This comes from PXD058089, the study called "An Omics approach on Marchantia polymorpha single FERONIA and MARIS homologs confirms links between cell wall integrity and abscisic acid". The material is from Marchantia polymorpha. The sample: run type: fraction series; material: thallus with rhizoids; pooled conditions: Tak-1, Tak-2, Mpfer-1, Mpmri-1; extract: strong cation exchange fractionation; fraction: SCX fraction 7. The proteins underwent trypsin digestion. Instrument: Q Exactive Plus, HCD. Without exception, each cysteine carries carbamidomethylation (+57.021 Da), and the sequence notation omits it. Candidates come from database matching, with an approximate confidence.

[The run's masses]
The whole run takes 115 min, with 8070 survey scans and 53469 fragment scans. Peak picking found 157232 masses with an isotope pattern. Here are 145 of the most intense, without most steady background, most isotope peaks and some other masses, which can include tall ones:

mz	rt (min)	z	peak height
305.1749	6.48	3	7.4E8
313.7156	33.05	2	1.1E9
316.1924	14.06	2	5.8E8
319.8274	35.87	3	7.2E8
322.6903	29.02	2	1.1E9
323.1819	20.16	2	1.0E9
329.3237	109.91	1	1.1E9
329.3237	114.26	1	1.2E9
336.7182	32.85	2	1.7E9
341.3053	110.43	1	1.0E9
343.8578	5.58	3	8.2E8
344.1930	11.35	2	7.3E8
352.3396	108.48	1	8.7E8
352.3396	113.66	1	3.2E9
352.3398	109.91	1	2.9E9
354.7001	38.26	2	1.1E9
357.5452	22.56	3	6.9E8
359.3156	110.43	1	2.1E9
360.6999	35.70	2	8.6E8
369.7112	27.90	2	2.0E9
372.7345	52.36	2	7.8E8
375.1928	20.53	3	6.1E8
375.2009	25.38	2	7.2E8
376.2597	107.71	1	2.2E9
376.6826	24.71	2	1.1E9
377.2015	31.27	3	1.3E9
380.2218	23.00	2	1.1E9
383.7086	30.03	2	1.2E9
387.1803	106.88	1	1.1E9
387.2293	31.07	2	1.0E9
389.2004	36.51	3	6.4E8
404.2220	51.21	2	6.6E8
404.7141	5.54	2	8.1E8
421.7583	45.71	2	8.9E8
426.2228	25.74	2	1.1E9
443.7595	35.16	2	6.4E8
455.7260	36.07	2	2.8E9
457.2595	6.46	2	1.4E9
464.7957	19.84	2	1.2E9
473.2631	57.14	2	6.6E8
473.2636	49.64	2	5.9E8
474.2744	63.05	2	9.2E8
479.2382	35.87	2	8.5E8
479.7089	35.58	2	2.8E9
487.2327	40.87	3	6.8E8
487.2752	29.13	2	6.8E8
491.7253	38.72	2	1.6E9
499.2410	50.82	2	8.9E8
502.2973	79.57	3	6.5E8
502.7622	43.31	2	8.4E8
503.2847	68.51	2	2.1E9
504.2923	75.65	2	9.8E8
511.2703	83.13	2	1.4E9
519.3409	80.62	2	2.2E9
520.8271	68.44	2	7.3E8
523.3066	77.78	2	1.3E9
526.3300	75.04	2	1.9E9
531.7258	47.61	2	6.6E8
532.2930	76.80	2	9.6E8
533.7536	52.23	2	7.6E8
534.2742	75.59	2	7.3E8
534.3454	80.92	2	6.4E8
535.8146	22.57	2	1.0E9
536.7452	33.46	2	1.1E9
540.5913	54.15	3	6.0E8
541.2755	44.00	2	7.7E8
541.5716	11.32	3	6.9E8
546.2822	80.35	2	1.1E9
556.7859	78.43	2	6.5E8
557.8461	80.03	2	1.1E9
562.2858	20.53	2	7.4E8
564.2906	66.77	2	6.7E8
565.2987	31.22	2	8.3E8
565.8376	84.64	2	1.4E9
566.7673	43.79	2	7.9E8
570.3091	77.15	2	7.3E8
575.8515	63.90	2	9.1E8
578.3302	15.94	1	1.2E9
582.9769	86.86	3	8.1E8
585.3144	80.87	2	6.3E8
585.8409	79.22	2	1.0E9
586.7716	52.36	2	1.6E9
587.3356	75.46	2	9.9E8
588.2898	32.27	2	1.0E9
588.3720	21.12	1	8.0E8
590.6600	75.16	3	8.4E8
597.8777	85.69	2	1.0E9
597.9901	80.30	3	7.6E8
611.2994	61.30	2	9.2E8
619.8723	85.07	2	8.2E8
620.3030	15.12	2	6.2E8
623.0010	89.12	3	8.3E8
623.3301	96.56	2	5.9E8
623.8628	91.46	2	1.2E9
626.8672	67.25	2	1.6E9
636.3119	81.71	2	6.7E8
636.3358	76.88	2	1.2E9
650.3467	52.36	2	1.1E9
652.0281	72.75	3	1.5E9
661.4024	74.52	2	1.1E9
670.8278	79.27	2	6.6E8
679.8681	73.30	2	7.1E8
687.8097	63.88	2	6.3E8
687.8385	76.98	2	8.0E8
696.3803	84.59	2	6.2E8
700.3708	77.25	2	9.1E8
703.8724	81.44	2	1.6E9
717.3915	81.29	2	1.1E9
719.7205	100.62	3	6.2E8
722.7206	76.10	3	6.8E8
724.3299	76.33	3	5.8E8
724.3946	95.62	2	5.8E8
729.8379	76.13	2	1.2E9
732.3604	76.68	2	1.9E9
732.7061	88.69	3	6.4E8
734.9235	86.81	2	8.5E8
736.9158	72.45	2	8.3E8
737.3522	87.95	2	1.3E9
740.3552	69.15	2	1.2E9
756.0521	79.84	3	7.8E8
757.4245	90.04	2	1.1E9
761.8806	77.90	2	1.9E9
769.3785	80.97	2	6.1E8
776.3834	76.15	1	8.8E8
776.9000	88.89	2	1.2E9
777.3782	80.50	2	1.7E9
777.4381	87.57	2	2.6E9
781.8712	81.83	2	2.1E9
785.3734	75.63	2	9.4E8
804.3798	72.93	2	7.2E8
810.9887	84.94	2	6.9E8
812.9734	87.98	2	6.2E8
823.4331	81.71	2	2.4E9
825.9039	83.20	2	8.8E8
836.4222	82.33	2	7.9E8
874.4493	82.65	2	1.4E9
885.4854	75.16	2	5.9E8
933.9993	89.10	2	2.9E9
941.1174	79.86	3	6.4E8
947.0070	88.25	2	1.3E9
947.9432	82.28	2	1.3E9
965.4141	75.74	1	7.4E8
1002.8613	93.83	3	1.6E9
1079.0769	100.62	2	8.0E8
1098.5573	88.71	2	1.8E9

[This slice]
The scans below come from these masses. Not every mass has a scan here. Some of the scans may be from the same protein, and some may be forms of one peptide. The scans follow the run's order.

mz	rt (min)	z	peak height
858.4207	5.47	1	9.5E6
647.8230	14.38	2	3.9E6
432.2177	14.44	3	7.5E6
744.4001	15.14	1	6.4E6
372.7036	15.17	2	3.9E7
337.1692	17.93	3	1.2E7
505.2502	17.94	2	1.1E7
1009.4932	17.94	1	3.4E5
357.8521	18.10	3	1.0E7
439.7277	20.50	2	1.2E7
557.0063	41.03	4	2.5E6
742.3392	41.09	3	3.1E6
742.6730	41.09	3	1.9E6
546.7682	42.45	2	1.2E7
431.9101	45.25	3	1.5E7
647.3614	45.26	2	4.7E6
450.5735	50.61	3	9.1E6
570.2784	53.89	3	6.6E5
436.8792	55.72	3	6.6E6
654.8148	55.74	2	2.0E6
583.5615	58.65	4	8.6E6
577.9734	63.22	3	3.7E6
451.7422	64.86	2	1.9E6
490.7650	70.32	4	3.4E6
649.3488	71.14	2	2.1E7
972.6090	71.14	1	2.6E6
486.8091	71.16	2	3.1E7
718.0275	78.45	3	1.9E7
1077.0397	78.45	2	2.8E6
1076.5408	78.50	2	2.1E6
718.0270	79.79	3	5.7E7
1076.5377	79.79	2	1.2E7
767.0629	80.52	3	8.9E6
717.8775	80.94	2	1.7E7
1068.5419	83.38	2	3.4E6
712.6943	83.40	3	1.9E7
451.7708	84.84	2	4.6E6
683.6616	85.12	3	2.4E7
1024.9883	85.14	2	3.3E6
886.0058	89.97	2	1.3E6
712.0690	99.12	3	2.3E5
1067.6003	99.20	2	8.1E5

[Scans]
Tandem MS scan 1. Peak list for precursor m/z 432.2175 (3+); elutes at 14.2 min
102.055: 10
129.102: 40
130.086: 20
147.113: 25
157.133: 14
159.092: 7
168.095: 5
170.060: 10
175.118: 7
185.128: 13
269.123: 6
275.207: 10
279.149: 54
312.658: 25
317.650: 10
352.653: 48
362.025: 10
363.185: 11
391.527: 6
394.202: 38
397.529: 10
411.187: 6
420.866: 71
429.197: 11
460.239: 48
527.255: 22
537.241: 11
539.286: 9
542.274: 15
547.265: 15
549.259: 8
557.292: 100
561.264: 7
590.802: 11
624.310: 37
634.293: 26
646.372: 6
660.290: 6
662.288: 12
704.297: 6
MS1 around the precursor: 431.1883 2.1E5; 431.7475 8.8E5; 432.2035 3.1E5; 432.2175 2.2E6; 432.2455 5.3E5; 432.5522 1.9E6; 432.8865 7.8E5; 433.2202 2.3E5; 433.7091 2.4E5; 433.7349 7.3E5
ID: NPARPSDPPSEK, confident, 99%
Peaks accounted for: Imm-E = 102.055, y1-H2O = 129.102, y1-NH3 = 130.086, y1 = 147.113, y5++ = 279.149, y3 = 363.185, y11+++ = 394.202, internal PPSE = 411.187, y4 = 460.239, y5-H2O = 539.286, y10++ = 542.274, y5 = 557.292, y11++ = 590.802, internal PARPSD = 624.310

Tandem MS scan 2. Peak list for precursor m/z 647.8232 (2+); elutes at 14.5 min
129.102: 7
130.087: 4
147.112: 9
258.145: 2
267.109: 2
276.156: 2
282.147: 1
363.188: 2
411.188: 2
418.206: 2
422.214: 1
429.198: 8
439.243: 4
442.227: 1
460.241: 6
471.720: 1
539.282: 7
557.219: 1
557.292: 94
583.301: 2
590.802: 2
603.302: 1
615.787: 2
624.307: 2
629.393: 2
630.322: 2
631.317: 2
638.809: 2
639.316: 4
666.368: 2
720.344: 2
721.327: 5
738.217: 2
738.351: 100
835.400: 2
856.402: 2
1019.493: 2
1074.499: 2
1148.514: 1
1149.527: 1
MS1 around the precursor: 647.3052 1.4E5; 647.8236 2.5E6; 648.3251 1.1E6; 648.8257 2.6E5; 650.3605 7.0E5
Same neutral mass as scan 1, in a different charge state and at about the same time. The peaks in common include that scan's y1, y3, y4, y5 and y11++.
ID: NPARPSDPPSEK, confident, 99%
Peaks accounted for: y1-H2O = 129.102, y1-NH3 = 130.087, y1 = 147.112, y2-H2O = 258.145, y2 = 276.156, y3 = 363.188, internal PPSE = 411.188, b8++ = 418.206, b4-NH3 = 422.214, b4 = 439.243, y4-H2O = 442.227, y4 = 460.241, y5-H2O = 539.282, y5 = 557.292, y11++ = 590.802, internal PARPSD = 624.307, p-H2O++ = 638.809, p-NH3++ = 639.316, b7-H2O = 720.344, b7-NH3 = 721.327, b7 = 738.351, b8 = 835.400, y8 = 856.402, b10 = 1019.493, b11 = 1148.514

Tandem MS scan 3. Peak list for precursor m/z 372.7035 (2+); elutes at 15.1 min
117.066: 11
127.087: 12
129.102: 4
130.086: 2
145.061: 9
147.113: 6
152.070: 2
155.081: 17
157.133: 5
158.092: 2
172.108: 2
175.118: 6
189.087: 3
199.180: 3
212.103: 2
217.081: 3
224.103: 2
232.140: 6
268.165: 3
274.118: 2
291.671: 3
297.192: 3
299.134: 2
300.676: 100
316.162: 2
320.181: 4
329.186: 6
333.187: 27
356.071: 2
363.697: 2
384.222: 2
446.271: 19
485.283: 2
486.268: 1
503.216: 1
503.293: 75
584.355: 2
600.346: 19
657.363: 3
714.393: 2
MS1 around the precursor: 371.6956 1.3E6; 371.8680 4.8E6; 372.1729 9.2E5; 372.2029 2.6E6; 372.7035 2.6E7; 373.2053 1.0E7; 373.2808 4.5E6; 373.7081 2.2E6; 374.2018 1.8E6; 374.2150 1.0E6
ID: SGPGLTGR, confident, 98%
Peaks accounted for: a2 = 117.066, internal GP-CO = 127.087, b2 = 145.061, internal GP = 155.081, y1-NH3 = 158.092, y1 = 175.118, internal GPG = 212.103, b3-H2O = 224.103, y2 = 232.140, internal PGL = 268.165, y6-H2O++ = 291.671, b4 = 299.134, y6++ = 300.676, y3-NH3 = 316.162, y7-H2O++ = 320.181, y7++ = 329.186, y3 = 333.187, p-H2O++ = 363.697, y4 = 446.271, y5-H2O = 485.283, y5-NH3 = 486.268, y5 = 503.293, y6 = 600.346, y7 = 657.363

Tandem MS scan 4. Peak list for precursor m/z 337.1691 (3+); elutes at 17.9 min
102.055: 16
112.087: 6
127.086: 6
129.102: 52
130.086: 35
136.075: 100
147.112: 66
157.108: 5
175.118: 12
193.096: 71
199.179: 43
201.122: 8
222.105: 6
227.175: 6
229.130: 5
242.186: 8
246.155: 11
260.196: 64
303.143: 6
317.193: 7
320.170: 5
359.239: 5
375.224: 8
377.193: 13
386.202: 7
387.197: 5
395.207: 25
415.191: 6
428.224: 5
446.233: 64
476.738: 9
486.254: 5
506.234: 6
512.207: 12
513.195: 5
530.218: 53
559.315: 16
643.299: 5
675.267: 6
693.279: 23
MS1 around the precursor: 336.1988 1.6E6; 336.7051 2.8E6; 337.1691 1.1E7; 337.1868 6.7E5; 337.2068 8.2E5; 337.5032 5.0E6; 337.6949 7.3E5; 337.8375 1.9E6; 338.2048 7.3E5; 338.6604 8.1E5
ID: GYREEDLK, confident, 99%
Peaks accounted for: Imm-E = 102.055, Imm-R-NH3 = 112.087, y1-H2O = 129.102, y1-NH3 = 130.086, Imm-Y = 136.075, y1 = 147.112, a2 = 193.096, y2-H2O = 242.186, y2 = 260.196, internal YR = 320.170, y3 = 375.224, b3 = 377.193, y6-H2O++ = 386.202, y6++ = 395.207, internal REE = 415.191, y7++ = 476.738, y4-H2O = 486.254, b4 = 506.234, internal REED = 530.218

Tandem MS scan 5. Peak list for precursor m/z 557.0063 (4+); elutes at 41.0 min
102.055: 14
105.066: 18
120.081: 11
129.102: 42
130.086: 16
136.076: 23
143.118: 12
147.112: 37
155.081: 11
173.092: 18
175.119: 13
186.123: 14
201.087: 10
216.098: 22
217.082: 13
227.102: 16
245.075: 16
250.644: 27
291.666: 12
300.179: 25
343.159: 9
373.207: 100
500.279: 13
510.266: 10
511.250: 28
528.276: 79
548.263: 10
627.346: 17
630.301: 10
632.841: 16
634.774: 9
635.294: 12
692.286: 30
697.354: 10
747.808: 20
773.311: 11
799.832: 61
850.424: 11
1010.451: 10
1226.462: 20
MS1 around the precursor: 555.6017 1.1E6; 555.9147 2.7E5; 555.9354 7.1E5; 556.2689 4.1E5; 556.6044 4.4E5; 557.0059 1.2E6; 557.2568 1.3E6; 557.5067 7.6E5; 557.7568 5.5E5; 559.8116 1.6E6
ID: GKENVVSQDEECSKFDPEK, confident, 99%
Peaks accounted for: Imm-E = 102.055, Imm-F = 120.081, y1-H2O = 129.102, y1-NH3 = 130.086, y1 = 147.112, b2 = 186.123, internal SQ = 216.098, internal DE-CO = 217.082, internal PE = 227.102, internal DE = 245.075, internal ENV = 343.159, y3 = 373.207, a5 = 500.279, b5-H2O = 510.266, b5-NH3 = 511.250, b5 = 528.276, b6 = 627.346, y10++ = 634.774, y5 = 635.294, y11++ = 692.286, b7-NH3 = 697.354, y12-NH3++ = 747.808, y13++ = 799.832, y7 = 850.424, y8 = 1010.451

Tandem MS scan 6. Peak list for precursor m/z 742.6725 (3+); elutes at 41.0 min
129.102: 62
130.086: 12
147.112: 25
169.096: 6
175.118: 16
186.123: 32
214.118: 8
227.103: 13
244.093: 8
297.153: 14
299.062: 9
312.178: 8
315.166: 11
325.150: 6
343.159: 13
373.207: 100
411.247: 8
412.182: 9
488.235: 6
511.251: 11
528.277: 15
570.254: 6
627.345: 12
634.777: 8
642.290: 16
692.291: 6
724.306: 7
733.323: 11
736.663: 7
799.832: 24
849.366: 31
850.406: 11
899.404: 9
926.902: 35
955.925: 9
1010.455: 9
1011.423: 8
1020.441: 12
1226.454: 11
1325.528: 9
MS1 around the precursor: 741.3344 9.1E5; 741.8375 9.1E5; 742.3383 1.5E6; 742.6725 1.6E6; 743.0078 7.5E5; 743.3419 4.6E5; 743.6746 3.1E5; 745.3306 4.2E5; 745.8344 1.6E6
ID: GKENVVSQDEECSKFDPEK via the M+1 peak, confident, 99%
Peaks accounted for: y1-H2O = 129.102, y1-NH3 = 130.086, y1 = 147.112, b2-NH3 = 169.096, b2 = 186.123, internal NV = 214.118, internal PE = 227.103, internal EN = 244.093, b3-H2O = 297.153, b3 = 315.166, internal ENV-H2O = 325.150, internal ENV = 343.159, y3 = 373.207, b4-NH3 = 412.182, y4 = 488.235, b5-NH3 = 511.251, b5 = 528.277, y9++ = 570.254, b6 = 627.345, y10++ = 634.777, y11++ = 692.291, p-NH3+++ = 736.663, y13++ = 799.832, y14++ = 849.366, b16++ = 926.902, y16++ = 955.925, y8 = 1010.455, y17++ = 1020.441

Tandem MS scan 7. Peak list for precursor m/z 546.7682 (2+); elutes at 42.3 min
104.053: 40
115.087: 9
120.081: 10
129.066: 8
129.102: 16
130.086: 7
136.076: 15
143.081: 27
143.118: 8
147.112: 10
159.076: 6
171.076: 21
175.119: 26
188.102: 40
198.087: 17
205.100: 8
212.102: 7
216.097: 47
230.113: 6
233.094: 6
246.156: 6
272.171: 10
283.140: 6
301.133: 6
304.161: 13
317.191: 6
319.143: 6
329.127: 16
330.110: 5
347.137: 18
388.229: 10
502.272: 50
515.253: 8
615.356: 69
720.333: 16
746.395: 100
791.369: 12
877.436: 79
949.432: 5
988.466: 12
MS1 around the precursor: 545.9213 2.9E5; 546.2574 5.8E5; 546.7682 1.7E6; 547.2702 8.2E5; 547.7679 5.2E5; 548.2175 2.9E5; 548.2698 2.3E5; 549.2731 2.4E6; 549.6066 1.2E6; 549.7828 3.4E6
ID: NTMMINAAAR, confident, 99%
Peaks accounted for: Imm-M = 104.053, internal AA-CO = 115.087, internal AA = 143.081, y1 = 175.119, a2 = 188.102, b2-H2O = 198.087, internal TM-CO = 205.100, b2 = 216.097, internal TM = 233.094, y2 = 246.156, y3 = 317.191, a3 = 319.143, b3-H2O = 329.127, b3-NH3 = 330.110, b3 = 347.137, y4 = 388.229, y5 = 502.272, y6 = 615.356, y7 = 746.395, y8 = 877.436

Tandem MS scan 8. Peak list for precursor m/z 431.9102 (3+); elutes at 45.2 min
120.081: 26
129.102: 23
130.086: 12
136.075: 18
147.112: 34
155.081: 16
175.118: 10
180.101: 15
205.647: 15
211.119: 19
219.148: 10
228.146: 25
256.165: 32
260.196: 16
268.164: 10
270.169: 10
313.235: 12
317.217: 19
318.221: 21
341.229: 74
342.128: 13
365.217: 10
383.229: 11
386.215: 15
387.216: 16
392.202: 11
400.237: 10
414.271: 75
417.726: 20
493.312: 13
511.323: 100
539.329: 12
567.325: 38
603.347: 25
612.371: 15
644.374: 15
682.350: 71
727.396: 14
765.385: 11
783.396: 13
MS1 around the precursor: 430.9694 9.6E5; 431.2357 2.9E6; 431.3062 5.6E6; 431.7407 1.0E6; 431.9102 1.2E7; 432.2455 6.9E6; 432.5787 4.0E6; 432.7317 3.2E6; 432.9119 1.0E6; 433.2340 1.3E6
ID: ARLPEDTPPGLK, confident, 99%
Peaks accounted for: y1-H2O = 129.102, y1-NH3 = 130.086, y1 = 147.112, internal PG = 155.081, b2-NH3 = 211.119, b2 = 228.146, y5++ = 256.165, y2 = 260.196, internal PGL = 268.164, a3 = 313.235, y3 = 317.217, b3 = 341.229, internal PED = 342.128, internal PPGL = 365.217, b7++ = 392.202, y4 = 414.271, y5 = 511.323, a5 = 539.329, b5 = 567.325, y6 = 612.371, b6 = 682.350, y7 = 727.396, b7-H2O = 765.385, b7 = 783.396

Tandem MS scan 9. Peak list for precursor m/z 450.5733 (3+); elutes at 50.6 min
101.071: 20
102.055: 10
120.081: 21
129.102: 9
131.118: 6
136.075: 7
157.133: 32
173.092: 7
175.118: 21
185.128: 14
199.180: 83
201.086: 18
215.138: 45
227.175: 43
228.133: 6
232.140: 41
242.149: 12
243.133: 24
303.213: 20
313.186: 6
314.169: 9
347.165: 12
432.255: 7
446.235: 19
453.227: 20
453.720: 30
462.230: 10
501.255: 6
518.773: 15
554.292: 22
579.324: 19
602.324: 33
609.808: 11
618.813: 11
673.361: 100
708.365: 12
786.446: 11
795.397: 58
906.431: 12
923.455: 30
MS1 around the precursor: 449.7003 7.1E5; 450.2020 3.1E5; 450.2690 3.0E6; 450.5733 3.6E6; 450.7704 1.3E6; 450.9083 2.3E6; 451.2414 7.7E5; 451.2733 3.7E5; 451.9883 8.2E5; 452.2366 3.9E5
ID: IEALQSEFEKR, confident, 99%
Peaks accounted for: Imm-Q = 101.071, Imm-E = 102.055, Imm-F = 120.081, internal AL-CO = 157.133, internal EA-CO = 173.092, y1 = 175.118, internal AL = 185.128, internal EA = 201.086, a2 = 215.138, internal LQ = 242.149, b2 = 243.133, y2 = 303.213, internal ALQ = 313.186, b3 = 314.169, y3 = 432.255, y7-H2O++ = 453.227, y7-NH3++ = 453.720, y7++ = 462.230, y8++ = 518.773, y9++ = 554.292, y4 = 579.324, y10-H2O++ = 609.808, y10++ = 618.813, y5 = 708.365, y6 = 795.397, y7-NH3 = 906.431, y7 = 923.455
Likely co-fragmented peptide: LLAGVVDGR (2+, m/z 450.27): b2 = 227.175, y2 = 232.140, y3 = 347.165, y4 = 446.235, y6 = 602.324, y7 = 673.361, y8 = 786.446

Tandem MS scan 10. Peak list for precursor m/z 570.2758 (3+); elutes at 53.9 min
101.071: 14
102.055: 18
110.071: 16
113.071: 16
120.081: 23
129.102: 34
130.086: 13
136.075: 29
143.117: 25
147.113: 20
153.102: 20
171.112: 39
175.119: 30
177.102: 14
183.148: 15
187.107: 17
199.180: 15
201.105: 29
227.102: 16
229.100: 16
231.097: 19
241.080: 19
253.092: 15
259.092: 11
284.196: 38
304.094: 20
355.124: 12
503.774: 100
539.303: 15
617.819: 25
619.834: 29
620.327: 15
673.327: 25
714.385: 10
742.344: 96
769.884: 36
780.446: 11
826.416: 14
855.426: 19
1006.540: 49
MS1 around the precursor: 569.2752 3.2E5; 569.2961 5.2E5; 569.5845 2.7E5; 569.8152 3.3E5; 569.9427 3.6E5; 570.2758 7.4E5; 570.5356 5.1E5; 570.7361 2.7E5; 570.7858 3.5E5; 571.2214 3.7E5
ID: EENTPMPELQHNIR via the M+1 peak, fairly confident, 90%
Peaks accounted for: Imm-Q = 101.071, a1 = 102.055, Imm-H = 110.071, y1 = 175.119, a2 = 231.097, b2-H2O = 241.080, b2 = 259.092, b3-H2O = 355.124, y8++ = 503.774, y4 = 539.303, y10++ = 617.819, y6 = 780.446, y8 = 1006.540

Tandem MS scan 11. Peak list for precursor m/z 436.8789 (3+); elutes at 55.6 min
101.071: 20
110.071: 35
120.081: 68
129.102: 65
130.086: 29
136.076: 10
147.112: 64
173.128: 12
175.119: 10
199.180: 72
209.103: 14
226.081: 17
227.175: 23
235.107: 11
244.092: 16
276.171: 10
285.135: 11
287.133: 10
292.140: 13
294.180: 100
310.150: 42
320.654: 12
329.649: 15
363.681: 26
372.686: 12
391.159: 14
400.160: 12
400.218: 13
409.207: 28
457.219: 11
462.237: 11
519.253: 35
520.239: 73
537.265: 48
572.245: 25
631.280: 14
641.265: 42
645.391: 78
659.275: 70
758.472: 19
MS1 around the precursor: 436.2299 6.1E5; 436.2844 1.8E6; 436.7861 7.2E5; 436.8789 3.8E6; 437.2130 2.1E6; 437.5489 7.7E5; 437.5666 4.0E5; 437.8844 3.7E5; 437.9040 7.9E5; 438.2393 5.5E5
ID: TAHFDSIQDFK, confident, 99%
Peaks accounted for: Imm-Q = 101.071, Imm-H = 110.071, Imm-F = 120.081, y1-H2O = 129.102, y1-NH3 = 130.086, y1 = 147.112, internal AH = 209.103, internal QD = 244.092, y2-H2O = 276.171, internal HF = 285.135, b3-H2O = 292.140, y2 = 294.180, b3 = 310.150, internal QDF = 391.159, internal HFD = 400.160, y3 = 409.207, b4 = 457.219, y4-H2O = 519.253, y4-NH3 = 520.239, y4 = 537.265, b5 = 572.245, a6 = 631.280, b6-H2O = 641.265, b6 = 659.275

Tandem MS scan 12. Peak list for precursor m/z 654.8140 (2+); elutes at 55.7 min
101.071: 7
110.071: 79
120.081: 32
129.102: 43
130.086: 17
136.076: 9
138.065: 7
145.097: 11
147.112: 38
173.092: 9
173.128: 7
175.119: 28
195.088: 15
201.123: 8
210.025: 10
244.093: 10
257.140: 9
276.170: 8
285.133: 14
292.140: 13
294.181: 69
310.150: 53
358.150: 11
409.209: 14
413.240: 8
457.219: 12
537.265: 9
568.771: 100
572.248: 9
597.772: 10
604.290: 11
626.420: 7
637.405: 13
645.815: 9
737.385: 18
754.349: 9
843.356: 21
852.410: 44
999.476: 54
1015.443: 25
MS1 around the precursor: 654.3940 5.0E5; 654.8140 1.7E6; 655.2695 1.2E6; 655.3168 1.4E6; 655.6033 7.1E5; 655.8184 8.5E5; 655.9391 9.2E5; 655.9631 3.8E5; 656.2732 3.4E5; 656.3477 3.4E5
Same neutral mass as scan 11, in a different charge state and at about the same time. The peaks in common include scan 11's b3, b4, b5, y1, y2, y3 and y4.
ID: TAHFDSIQDFK, confident, 99%
Peaks accounted for: Imm-Q = 101.071, Imm-H = 110.071, Imm-F = 120.081, y1-H2O = 129.102, y1-NH3 = 130.086, a2 = 145.097, y1 = 147.112, b2 = 173.092, internal SI-CO = 173.128, internal SI = 201.123, internal QD = 244.093, internal HF-CO = 257.140, y2-H2O = 276.170, internal HF = 285.133, b3-H2O = 292.140, y2 = 294.181, b3 = 310.150, y3 = 409.209, b4 = 457.219, y4 = 537.265, y9++ = 568.771, b5 = 572.248, y10++ = 604.290, p-H2O++ = 645.815, y6 = 737.385, b7-H2O = 754.349, y7 = 852.410, y8 = 999.476, b9 = 1015.443

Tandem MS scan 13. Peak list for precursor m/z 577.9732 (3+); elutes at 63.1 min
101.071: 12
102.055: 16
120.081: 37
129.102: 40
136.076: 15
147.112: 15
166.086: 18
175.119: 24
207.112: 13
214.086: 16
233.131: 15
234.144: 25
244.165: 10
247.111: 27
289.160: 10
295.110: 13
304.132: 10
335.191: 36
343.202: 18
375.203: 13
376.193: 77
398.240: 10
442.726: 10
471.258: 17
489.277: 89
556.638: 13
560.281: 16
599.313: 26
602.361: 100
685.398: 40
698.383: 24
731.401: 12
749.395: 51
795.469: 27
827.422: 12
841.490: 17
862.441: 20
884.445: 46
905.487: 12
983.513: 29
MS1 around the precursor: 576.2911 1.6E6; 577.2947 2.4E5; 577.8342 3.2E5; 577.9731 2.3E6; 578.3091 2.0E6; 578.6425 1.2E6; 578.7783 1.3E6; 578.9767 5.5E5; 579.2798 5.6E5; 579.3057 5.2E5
ID: KDQVQVEGVM(ox)LISNR, confident, 99%
Peaks accounted for: Imm-Q = 101.071, Imm-E = 102.055, y1 = 175.119, internal VM(ox) = 247.111, y2 = 289.160, internal GVM(ox) = 304.132, y6-CH4SO++ = 343.202, y6++ = 375.203, y3 = 376.193, b8++ = 442.726, b4 = 471.258, y4 = 489.277, p-CH4SO+++ = 556.638, b5 = 599.313, y5 = 602.361, y6-CH4SO = 685.398, b6 = 698.383, y6 = 749.395, b7 = 827.422, y8-CH4SO = 841.490, b8 = 884.445, y8 = 905.487, b9 = 983.513

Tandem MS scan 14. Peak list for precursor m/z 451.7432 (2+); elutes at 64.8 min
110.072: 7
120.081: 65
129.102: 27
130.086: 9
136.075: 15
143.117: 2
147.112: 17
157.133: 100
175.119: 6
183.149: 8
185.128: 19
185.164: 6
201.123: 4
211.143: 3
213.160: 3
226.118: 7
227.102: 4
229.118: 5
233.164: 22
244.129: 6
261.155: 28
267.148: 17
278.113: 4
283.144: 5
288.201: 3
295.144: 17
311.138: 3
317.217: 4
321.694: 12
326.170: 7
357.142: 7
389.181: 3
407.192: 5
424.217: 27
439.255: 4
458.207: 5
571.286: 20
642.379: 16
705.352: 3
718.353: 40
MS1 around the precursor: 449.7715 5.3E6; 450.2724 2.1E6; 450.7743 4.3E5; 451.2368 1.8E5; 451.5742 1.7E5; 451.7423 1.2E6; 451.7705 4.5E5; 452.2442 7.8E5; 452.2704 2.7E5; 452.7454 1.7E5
ID: AIFFYNK, confident, 99%
Peaks accounted for: Imm-F = 120.081, y1-H2O = 129.102, y1-NH3 = 130.086, Imm-Y = 136.075, y1 = 147.112, a2 = 157.133, b2 = 185.128, y2-NH3 = 244.129, y2 = 261.155, internal FF-CO = 267.148, internal YN = 278.113, internal FY-CO = 283.144, internal FF = 295.144, internal FY = 311.138, y3-NH3 = 407.192, y3 = 424.217, internal FFY = 458.207, y4 = 571.286, y5 = 718.353

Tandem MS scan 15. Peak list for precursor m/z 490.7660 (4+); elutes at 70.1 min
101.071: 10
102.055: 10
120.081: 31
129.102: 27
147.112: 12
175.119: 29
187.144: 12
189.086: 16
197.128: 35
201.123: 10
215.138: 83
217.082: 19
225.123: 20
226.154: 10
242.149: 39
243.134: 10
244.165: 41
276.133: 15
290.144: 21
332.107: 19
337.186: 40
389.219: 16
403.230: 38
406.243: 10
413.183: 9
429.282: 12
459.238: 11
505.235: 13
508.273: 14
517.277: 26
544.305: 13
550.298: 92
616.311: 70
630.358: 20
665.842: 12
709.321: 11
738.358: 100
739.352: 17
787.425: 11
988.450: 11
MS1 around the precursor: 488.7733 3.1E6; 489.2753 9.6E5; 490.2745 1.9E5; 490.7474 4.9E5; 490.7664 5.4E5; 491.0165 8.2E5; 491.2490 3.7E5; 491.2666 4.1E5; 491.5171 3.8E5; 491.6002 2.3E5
ID: IQFQLVSEDLDKN(deam)GKPK, confident, 99%
Peaks accounted for: Imm-Q = 101.071, Imm-E = 102.055, Imm-F = 120.081, y1-H2O = 129.102, y1 = 147.112, b2-NH3 = 225.123, y2-H2O = 226.154, b2 = 242.149, y2 = 244.165, internal SED = 332.107, b3 = 389.219, y4 = 429.282, y9++ = 508.273, b4 = 517.277, y5 = 544.305, y11++ = 616.311, b5 = 630.358, y12++ = 665.842, y7 = 787.425

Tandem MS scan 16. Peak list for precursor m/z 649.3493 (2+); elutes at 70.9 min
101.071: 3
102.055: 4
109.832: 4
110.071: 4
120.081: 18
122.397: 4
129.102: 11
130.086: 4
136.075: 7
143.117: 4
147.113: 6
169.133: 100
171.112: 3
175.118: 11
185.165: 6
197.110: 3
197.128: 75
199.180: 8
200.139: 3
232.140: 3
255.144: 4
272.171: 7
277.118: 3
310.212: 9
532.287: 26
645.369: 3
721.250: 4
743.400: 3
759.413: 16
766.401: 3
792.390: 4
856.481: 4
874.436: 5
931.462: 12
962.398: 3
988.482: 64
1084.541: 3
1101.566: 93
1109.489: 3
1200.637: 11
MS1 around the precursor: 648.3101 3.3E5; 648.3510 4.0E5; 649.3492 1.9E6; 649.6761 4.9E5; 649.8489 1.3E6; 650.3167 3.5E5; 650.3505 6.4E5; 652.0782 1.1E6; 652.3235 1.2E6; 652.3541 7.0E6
ID: PVLGGDNLPYPR, confident, 99%
Peaks accounted for: Imm-Y = 136.075, internal LG-CO = 143.117, a2 = 169.133, internal LG = 171.112, y1 = 175.118, b2 = 197.128, y2-NH3 = 255.144, y2 = 272.171, b3 = 310.212, y4 = 532.287, y5 = 645.369, y6 = 759.413, b8 = 766.401, y7 = 874.436, y8 = 931.462, y9 = 988.482, y10-NH3 = 1084.541, y10 = 1101.566, y11 = 1200.637

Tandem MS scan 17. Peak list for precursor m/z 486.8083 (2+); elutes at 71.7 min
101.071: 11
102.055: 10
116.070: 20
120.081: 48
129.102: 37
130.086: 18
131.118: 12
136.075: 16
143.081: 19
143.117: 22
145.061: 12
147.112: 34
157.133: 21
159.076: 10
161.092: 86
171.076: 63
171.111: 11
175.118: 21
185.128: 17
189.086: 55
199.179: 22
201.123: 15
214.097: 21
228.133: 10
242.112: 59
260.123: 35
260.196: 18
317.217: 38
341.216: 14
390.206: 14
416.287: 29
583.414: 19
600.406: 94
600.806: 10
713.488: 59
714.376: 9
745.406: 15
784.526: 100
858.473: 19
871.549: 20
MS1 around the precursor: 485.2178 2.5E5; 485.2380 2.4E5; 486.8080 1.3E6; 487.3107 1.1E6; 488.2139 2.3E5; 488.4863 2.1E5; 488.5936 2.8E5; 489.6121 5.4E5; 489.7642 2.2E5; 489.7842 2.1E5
ID: TSALLAVGLK, confident, 99%
Peaks accounted for: y1-H2O = 129.102, y1-NH3 = 130.086, internal AV-CO = 143.117, y1 = 147.112, internal AL-CO = 157.133, internal SA = 159.076, a2 = 161.092, b2-H2O = 171.076, internal AV = 171.111, internal AL = 185.128, b2 = 189.086, internal AVG = 228.133, b3-H2O = 242.112, b3 = 260.123, y2 = 260.196, y3 = 317.217, internal LAVG = 341.216, y4 = 416.287, y6 = 600.406, y7 = 713.488, y8 = 784.526

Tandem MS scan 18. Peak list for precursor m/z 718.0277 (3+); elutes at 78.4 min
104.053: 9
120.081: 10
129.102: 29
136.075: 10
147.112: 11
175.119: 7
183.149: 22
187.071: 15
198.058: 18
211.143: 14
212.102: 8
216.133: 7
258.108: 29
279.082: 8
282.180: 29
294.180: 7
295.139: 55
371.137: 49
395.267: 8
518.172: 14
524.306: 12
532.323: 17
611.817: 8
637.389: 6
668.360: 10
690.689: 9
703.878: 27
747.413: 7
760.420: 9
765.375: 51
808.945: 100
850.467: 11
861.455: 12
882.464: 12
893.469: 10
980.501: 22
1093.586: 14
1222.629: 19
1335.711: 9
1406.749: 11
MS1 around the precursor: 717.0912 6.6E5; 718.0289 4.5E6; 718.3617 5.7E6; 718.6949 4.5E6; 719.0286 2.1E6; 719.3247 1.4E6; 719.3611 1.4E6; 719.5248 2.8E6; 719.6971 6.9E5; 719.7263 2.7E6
ID: EGAMM(ox)PIAIELSKPEGSTFK, confident, 99%
Peaks accounted for: Imm-M = 104.053, Imm-F = 120.081, y1-H2O = 129.102, y1 = 147.112, internal PI-CO = 183.149, b2 = 187.071, internal PI = 211.143, internal SK = 216.133, b3 = 258.108, internal MM(ox) = 279.082, internal PIA = 282.180, y2 = 294.180, b4-H2O = 371.137, internal PIAI = 395.267, b5-H2O = 518.172, internal PIAIE = 524.306, y11++ = 611.817, internal PIAIEL = 637.389, y12++ = 668.360, y13++ = 703.878, y14++ = 760.420, y7 = 765.375, y15++ = 808.945, y16-CH4SO++ = 850.467, y16++ = 882.464, y8 = 893.469, y9 = 980.501, y10 = 1093.586, y11 = 1222.629, y12 = 1335.711, y13 = 1406.749

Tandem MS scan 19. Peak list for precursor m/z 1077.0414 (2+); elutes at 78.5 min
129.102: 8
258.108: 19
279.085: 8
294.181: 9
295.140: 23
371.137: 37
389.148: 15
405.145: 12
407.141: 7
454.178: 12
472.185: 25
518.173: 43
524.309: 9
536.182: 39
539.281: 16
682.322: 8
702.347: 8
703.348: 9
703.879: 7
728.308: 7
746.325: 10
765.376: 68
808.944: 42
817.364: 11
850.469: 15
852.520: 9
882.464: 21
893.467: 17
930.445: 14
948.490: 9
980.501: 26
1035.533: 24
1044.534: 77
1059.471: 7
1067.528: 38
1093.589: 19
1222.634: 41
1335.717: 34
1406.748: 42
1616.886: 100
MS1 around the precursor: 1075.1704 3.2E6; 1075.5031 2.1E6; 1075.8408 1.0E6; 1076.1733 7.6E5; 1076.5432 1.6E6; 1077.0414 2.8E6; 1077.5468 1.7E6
ID: EGAMM(ox)PIAIELSKPEGSTFK via the M+1 peak, confident, 99%
Peaks accounted for: y1-H2O = 129.102, b3 = 258.108, internal MM(ox) = 279.085, y2 = 294.181, b4-H2O = 371.137, b4 = 389.148, internal GAMM(ox) = 407.141, b5-CH4SO = 472.185, b5-H2O = 518.173, internal PIAIE = 524.309, b5 = 536.182, y5 = 539.281, b7-CH4SO = 682.322, y13++ = 703.879, b7-H2O = 728.308, b7 = 746.325, y7 = 765.376, y15++ = 808.944, b8 = 817.364, y16-CH4SO++ = 850.469, y16++ = 882.464, y8 = 893.467, b9 = 930.445, y9 = 980.501, p-CH4SO++ = 1044.534, b10 = 1059.471, p-H2O++ = 1067.528, y10 = 1093.589, y11 = 1222.634, y12 = 1335.717, y13 = 1406.748, y15 = 1616.886

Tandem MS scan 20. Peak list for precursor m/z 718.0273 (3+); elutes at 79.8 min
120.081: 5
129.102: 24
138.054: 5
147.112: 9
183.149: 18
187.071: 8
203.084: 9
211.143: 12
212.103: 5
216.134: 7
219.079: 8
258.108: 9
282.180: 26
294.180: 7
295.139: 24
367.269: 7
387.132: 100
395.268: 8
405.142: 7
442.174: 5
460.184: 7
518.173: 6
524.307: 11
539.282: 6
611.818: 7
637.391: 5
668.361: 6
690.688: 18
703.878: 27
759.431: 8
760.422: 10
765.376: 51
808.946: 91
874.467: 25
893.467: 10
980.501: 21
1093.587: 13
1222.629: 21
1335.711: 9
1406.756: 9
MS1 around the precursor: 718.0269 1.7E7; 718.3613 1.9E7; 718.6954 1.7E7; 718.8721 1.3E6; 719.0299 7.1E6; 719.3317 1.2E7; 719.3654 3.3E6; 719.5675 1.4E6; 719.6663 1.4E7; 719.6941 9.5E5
Same precursor as scan 18. A modification may sit on another residue here, which would move the fragments between the two sites. Recurring here: that scan's y11, y11++, y12, y12++, y13, y13++, y14++ and y15++.
ID: EGAM(ox)MPIAIELSKPEGSTFK, confident, 99%
Peaks accounted for: Imm-F = 120.081, y1-H2O = 129.102, y1 = 147.112, internal PI-CO = 183.149, b2 = 187.071, internal PI = 211.143, internal SK = 216.134, internal AM(ox) = 219.079, b3 = 258.108, internal PIA = 282.180, y2 = 294.180, b4-H2O = 387.132, b4 = 405.142, b5-H2O = 518.173, internal PIAIE = 524.307, y5 = 539.282, y11++ = 611.818, internal PIAIEL = 637.391, y12++ = 668.361, y13++ = 703.878, y14++ = 760.422, y7 = 765.376, y15++ = 808.946, y16++ = 874.467, y8 = 893.467, y9 = 980.501, y10 = 1093.587, y11 = 1222.629, y12 = 1335.711, y13 = 1406.756

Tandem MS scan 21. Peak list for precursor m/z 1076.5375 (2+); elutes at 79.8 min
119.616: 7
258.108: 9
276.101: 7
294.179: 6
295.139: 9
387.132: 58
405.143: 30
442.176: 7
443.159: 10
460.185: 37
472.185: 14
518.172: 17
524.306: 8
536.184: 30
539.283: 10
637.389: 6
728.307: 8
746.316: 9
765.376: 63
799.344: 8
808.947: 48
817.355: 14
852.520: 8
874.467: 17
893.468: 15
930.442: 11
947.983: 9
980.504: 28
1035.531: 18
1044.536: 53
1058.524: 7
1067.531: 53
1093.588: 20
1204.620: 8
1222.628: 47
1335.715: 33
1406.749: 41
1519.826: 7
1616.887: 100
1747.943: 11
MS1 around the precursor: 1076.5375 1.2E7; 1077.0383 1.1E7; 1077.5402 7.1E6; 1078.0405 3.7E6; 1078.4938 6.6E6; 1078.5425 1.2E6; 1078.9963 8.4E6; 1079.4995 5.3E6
The same neutral mass as scan 20, at another charge and at about the same time. The peaks in common include scan 20's y8, y9, y10, y11, y12, y13, y15++ and y16++.
ID: EGAM(ox)MPIAIELSKPEGSTFK, confident, 99%
Peaks accounted for: b3 = 258.108, internal GAM(ox) = 276.101, y2 = 294.179, b4-H2O = 387.132, b4 = 405.143, b5-CH4SO = 472.185, b5-H2O = 518.172, internal PIAIE = 524.306, b5 = 536.184, y5 = 539.283, internal PIAIEL = 637.389, b7-H2O = 728.307, b7 = 746.316, y7 = 765.376, b8-H2O = 799.344, y15++ = 808.947, b8 = 817.355, y16++ = 874.467, y8 = 893.468, b9 = 930.442, y17++ = 947.983, y9 = 980.504, p-CH4SO++ = 1044.536, p-H2O++ = 1067.531, y10 = 1093.588, y11-H2O = 1204.620, y11 = 1222.628, y12 = 1335.715, y13 = 1406.749, y14 = 1519.826, y15 = 1616.887

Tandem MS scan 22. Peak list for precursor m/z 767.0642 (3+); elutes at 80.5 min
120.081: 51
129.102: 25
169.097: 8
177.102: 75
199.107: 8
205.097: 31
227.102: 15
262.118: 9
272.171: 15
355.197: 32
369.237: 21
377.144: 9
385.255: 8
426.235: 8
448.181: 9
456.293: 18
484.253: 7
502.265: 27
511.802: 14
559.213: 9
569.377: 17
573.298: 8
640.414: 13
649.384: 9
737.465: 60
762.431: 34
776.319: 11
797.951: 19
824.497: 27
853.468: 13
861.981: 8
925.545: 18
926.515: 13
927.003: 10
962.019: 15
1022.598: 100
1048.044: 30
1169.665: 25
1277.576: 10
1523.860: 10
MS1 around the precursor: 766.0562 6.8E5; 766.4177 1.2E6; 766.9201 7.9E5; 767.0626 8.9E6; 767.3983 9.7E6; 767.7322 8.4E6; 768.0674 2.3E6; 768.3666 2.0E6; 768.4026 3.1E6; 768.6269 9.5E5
ID: GFGDAEQAPEKFPTSPALAIPR, confident, 99%
Peaks accounted for: Imm-F = 120.081, internal AP = 169.097, a2 = 177.102, internal PT = 199.107, b2 = 205.097, internal PE = 227.102, b3 = 262.118, y2 = 272.171, internal PEK = 355.197, y7++ = 369.237, b4 = 377.144, y3 = 385.255, internal APEK = 426.235, b5 = 448.181, y4 = 456.293, internal PEKF = 502.265, y10++ = 511.802, b6-H2O = 559.213, y5 = 569.377, y6 = 640.414, y12++ = 649.384, y7 = 737.465, y14++ = 762.431, b8 = 776.319, y15++ = 797.951, y8 = 824.497, y16-NH3++ = 853.468, y16++ = 861.981, y9 = 925.545, y18++ = 962.019, y10 = 1022.598, y20++ = 1048.044, y11 = 1169.665, b12 = 1277.576, y14 = 1523.860

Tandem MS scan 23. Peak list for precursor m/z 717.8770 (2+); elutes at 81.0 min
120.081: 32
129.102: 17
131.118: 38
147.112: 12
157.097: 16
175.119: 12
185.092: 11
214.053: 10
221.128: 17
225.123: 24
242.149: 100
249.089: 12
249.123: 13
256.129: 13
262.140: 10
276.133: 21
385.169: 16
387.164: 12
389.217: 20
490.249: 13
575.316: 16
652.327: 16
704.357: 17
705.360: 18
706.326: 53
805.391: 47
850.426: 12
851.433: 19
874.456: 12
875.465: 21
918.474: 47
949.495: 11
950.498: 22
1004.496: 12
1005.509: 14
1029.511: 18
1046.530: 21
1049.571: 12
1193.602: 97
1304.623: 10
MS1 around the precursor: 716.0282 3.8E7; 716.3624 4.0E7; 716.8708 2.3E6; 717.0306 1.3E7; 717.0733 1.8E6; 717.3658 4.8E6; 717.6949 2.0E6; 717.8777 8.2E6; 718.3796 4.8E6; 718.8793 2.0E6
Compared with scan 15, this peptide measures about 525.30 Da lighter. Recurring here: that scan's b2, b3 and y1.
ID: IQFQLVSEDLDK, confident, 99%
Peaks accounted for: Imm-F = 120.081, y1-H2O = 129.102, y1 = 147.112, b2-NH3 = 225.123, b2 = 242.149, y2 = 262.140, internal QF = 276.133, b3 = 389.217, y4 = 490.249, y11-H2O++ = 652.327, y6 = 706.326, y7 = 805.391, y8 = 918.474, y9-NH3 = 1029.511, y9 = 1046.530, y10 = 1193.602, y11-NH3 = 1304.623
Likely co-fragmented peptide: SPAEVVGFLEEQK (2+, m/z 716.87): b2 = 185.092, b3 = 256.129, b4 = 385.169, y7 = 850.426, y8 = 949.495

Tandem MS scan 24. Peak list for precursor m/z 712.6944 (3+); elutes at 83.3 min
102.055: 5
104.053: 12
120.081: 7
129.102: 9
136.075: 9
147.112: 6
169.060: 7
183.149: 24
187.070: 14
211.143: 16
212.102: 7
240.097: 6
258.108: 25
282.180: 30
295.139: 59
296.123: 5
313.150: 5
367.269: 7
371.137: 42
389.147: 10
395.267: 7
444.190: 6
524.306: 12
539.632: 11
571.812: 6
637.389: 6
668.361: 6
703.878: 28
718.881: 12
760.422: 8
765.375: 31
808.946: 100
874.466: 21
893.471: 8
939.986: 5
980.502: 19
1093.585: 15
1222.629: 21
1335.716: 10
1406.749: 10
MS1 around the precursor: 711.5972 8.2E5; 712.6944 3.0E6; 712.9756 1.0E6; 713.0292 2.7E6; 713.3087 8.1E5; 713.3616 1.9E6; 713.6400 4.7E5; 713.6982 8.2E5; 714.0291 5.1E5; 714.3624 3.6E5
Relative to scan 20, the neutral mass is about 16.00 Da lighter. The peaks in common include that scan's y11, y12, y12++, y13, y13++, y14++, y15++ and y16++. Shifted by that mass: that scan's b4 to 389.147.
ID: EGAMMPIAIELSKPEGSTFK, confident, 99%
Peaks accounted for: a1 = 102.055, Imm-M = 104.053, Imm-F = 120.081, y1-H2O = 129.102, y1 = 147.112, b2-H2O = 169.060, internal PI-CO = 183.149, b2 = 187.070, internal PI = 211.143, b3-H2O = 240.097, b3 = 258.108, internal PIA = 282.180, b4-H2O = 371.137, b4 = 389.147, internal PIAI = 395.267, internal PIAIE = 524.306, internal PIAIEL = 637.389, y12++ = 668.361, y13++ = 703.878, y14++ = 760.422, y7 = 765.375, y15++ = 808.946, y16++ = 874.466, y8 = 893.471, y17++ = 939.986, y9 = 980.502, y10 = 1093.585, y11 = 1222.629, y12 = 1335.716, y13 = 1406.749

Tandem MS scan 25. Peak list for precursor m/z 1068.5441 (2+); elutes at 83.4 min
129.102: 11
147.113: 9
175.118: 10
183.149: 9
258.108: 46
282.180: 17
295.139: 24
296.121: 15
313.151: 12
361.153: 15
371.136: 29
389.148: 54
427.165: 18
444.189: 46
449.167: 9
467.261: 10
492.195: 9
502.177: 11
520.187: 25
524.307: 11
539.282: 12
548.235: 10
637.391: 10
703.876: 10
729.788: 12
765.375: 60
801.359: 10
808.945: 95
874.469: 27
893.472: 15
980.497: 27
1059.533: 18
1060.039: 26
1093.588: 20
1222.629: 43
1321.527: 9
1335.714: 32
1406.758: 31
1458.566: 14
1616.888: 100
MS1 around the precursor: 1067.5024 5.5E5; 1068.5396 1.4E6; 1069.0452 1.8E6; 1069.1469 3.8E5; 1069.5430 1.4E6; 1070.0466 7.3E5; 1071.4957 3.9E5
The same neutral mass as scan 24, in a different charge state and at about the same time. The peaks in common include scan 24's y9, y10, y11, y12, y13, y13++, y15++ and y16++.
ID: EGAMMPIAIELSKPEGSTFK, confident, 99%
Peaks accounted for: y1-H2O = 129.102, y1 = 147.113, b3 = 258.108, internal PIA = 282.180, a4 = 361.153, b4-H2O = 371.136, b4 = 389.148, a5 = 492.195, b5-H2O = 502.177, b5 = 520.187, internal PIAIE = 524.307, y5 = 539.282, internal PIAIEL = 637.391, y13++ = 703.876, y7 = 765.375, b8 = 801.359, y15++ = 808.945, y16++ = 874.469, y8 = 893.472, y9 = 980.497, p-H2O++ = 1059.533, p-H2O++ M+1 = 1060.039, y10 = 1093.588, y11 = 1222.629, y12 = 1335.714, y13 = 1406.758, y15 = 1616.888

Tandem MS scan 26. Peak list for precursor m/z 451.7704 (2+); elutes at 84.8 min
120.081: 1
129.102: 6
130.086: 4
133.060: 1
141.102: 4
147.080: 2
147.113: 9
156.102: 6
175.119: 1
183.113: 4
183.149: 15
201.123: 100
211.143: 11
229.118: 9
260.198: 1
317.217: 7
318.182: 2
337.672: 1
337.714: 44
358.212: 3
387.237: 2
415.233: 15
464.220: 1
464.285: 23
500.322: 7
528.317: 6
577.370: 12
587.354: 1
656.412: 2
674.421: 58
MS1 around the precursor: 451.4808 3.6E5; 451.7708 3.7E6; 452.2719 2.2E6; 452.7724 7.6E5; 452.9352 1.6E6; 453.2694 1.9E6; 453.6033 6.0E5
ID: DIPLFGIK, confident, 99%
Peaks accounted for: Imm-F = 120.081, y1-H2O = 129.102, y1-NH3 = 130.086, y1 = 147.113, internal IP-CO = 183.149, a2 = 201.123, internal IP = 211.143, b2 = 229.118, y2 = 260.198, y3 = 317.217, internal LFG = 318.182, y6++ = 337.714, internal PLF = 358.212, internal PLFG = 415.233, y4 = 464.285, internal PLFGI = 528.317, y5 = 577.370, y6 = 674.421

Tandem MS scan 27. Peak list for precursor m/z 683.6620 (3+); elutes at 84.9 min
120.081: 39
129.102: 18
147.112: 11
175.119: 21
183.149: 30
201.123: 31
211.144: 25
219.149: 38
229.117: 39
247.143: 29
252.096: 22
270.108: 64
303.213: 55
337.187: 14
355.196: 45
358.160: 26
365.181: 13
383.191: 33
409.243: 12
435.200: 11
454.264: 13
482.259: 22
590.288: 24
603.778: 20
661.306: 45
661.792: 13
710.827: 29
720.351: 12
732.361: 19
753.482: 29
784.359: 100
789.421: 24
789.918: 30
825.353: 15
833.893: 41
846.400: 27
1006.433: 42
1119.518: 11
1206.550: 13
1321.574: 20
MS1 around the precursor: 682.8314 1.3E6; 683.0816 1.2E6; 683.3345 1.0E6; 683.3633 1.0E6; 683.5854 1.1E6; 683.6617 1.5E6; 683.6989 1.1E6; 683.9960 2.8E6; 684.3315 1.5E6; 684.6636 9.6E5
ID: DGPLVFVDSLCNAAGDDKR, confident, 99%
Peaks accounted for: Imm-F = 120.081, y1 = 175.119, internal PL-CO = 183.149, internal SL = 201.123, internal PL = 211.144, internal VF-CO = 219.149, internal VF = 247.143, b3-H2O = 252.096, b3 = 270.108, y2 = 303.213, a4 = 355.196, b4-H2O = 365.181, b4 = 383.191, a5 = 454.264, b5 = 482.259, y5 = 590.288, y11++ = 603.778, y13++ = 710.827, y7 = 732.361, y14++ = 784.359, y15++ = 833.893, y8 = 846.400, y9 = 1006.433, y10 = 1119.518, y11 = 1206.550, y12 = 1321.574

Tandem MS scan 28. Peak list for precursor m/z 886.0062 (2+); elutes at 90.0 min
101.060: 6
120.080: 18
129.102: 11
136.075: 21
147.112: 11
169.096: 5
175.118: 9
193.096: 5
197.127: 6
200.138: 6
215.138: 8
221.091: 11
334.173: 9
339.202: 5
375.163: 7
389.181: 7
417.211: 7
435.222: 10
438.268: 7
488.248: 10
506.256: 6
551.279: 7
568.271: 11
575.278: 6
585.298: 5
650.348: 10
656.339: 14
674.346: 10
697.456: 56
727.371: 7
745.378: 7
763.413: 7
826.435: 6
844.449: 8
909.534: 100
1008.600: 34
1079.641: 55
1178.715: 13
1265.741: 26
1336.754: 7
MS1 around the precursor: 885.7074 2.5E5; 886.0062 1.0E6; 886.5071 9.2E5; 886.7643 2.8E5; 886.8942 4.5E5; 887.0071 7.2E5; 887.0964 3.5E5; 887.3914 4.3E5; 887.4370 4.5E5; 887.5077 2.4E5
ID: GYLTASVAVPDPAGLVLK, confident, 99%
Peaks accounted for: y1-H2O = 129.102, Imm-Y = 136.075, y1 = 147.112, internal PA = 169.096, a2 = 193.096, internal VP = 197.127, internal LT = 215.138, b2 = 221.091, b3 = 334.173, internal PAGL = 339.202, b4-H2O = 417.211, b4 = 435.222, internal PAGLV = 438.268, b5-H2O = 488.248, b5 = 506.256, internal PDPAGL = 551.279, b6-H2O = 575.278, b7-H2O = 674.346, y7 = 697.456, b8-H2O = 745.378, b9-H2O = 844.449, y9 = 909.534, y10 = 1008.600, y11 = 1079.641, y12 = 1178.715, y13 = 1265.741

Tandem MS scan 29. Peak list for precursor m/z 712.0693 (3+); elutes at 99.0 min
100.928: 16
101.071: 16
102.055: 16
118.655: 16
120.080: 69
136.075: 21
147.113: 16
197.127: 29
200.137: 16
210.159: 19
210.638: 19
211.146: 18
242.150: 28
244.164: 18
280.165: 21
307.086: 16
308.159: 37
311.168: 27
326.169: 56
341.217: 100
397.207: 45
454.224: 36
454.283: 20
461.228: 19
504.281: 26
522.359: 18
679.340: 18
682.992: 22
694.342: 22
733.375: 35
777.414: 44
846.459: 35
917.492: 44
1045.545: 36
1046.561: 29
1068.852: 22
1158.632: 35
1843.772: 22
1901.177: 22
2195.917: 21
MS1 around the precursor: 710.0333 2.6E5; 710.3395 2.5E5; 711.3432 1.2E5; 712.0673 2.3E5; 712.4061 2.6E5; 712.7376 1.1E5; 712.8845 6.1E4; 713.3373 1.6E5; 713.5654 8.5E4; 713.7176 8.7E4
ID: (pyro)-QTLAGLNPVVIQALTQYPPK, confident, 99%
Peaks accounted for: Imm-Q = 101.071, Imm-Y = 136.075, y1 = 147.113, internal PV = 197.127, internal IQ = 242.150, y2 = 244.164, b3-H2O = 308.159, internal NPV = 311.168, b3 = 326.169, y3 = 341.217, b4 = 397.207, b5 = 454.224, y4 = 504.281, y6 = 733.375, y7 = 846.459, y8 = 917.492, y9 = 1045.545, y10 = 1158.632

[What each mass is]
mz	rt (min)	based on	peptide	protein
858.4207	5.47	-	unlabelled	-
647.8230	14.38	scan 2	NPARPSDPPSEK	Lipoxygenase (A0A176W5H8)
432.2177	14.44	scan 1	NPARPSDPPSEK	Lipoxygenase (A0A176W5H8)
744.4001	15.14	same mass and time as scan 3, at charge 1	SGPGLTGR	Lipoxygenase (A0A176W5H8)
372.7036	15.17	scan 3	SGPGLTGR	Lipoxygenase (A0A176W5H8)
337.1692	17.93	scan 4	GYREEDLK	Lipoxygenase (A0A176W5H8)
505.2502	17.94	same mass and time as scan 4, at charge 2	GYREEDLK	Lipoxygenase (A0A176W5H8)
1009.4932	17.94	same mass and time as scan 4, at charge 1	GYREEDLK	Lipoxygenase (A0A176W5H8)
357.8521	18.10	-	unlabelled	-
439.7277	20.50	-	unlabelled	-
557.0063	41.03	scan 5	GKENVVSQDEECSKFDPEK	acetyl-CoA C-acetyltransferase (A0AAF6BIE1)
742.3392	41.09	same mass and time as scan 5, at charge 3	GKENVVSQDEECSKFDPEK	acetyl-CoA C-acetyltransferase (A0AAF6BIE1)
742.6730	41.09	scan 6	GKENVVSQDEECSKFDPEK via the M+1 peak	acetyl-CoA C-acetyltransferase (A0AAF6BIE1)
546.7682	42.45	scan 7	NTMMINAAAR	Lipoxygenase (A0A176W5H8)
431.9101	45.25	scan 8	ARLPEDTPPGLK	Lipoxygenase (A0A176W5H8)
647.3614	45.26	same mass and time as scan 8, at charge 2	ARLPEDTPPGLK	Lipoxygenase (A0A176W5H8)
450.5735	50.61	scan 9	IEALQSEFEKR	Lipoxygenase (A0A176W5H8)
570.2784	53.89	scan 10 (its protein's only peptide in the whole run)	EENTPMPELQHNIR via the M+1 peak	G-patch domain-containing protein (A0A176W8G7) (rests on one peptide)
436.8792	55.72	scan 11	TAHFDSIQDFK	Lipoxygenase (A0A176W5H8)
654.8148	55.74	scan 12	TAHFDSIQDFK	Lipoxygenase (A0A176W5H8)
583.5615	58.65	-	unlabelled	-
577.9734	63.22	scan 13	KDQVQVEGVM(ox)LISNR	Lipoxygenase (A0A176W5H8)
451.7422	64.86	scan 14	AIFFYNK	Lipoxygenase (A0A176W5H8)
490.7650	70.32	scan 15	IQFQLVSEDLDKN(deam)GKPK	Lipoxygenase (A0A176W5H8)
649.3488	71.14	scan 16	PVLGGDNLPYPR	Lipoxygenase (A0A176W5H8)
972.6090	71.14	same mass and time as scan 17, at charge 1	TSALLAVGLK	a variant or close relative of Lipoxygenase (A0A176W5H8)
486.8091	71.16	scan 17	TSALLAVGLK	a variant or close relative of Lipoxygenase (A0A176W5H8)
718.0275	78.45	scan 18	EGAMM(ox)PIAIELSKPEGSTFK	Lipoxygenase (A0A176W5H8)
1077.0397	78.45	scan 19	EGAMM(ox)PIAIELSKPEGSTFK via the M+1 peak	Lipoxygenase (A0A176W5H8)
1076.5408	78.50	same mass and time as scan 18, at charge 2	EGAMM(ox)PIAIELSKPEGSTFK	Lipoxygenase (A0A176W5H8)
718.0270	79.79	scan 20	EGAM(ox)MPIAIELSKPEGSTFK	Lipoxygenase (A0A176W5H8)
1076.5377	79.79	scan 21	EGAM(ox)MPIAIELSKPEGSTFK	Lipoxygenase (A0A176W5H8)
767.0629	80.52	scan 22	GFGDAEQAPEKFPTSPALAIPR	acetyl-CoA C-acetyltransferase (A0AAF6BIE1)
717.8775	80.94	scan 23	IQFQLVSEDLDK	Lipoxygenase (A0A176W5H8)
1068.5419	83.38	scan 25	EGAMMPIAIELSKPEGSTFK	Lipoxygenase (A0A176W5H8)
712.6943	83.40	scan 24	EGAMMPIAIELSKPEGSTFK	Lipoxygenase (A0A176W5H8)
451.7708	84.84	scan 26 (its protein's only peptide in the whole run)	DIPLFGIK	Uncharacterized protein (A0A176W7W6) (rests on one peptide)
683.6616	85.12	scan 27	DGPLVFVDSLCNAAGDDKR	Lipoxygenase (A0A176W5H8)
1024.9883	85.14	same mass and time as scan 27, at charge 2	DGPLVFVDSLCNAAGDDKR	Lipoxygenase (A0A176W5H8)
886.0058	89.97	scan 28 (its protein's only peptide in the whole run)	GYLTASVAVPDPAGLVLK	Dirigent protein (A0A176VL64) (rests on one peptide)
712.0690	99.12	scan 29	(pyro)-QTLAGLNPVVIQALTQYPPK	Lipoxygenase (A0A176W5H8)
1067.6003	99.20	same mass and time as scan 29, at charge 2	(pyro)-QTLAGLNPVVIQALTQYPPK	Lipoxygenase (A0A176W5H8)

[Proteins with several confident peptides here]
- Scans 1, 2, 3, 4, 7, 8, 9, 11, 12, 13, 14, 15, 16, 17, 18, 19, 20, 21, 23, 24, 25, 27 and 29: 16 peptides of Lipoxygenase (AXG93_223s1240, A0A176W5H8) or of its close relatives.
- Scans 5, 6 and 22: 2 peptides of acetyl-CoA C-acetyltransferase (Mp_5g14630, A0AAF6BIE1). These scans cover residues 239-257 and 307-328 of its 441 residues.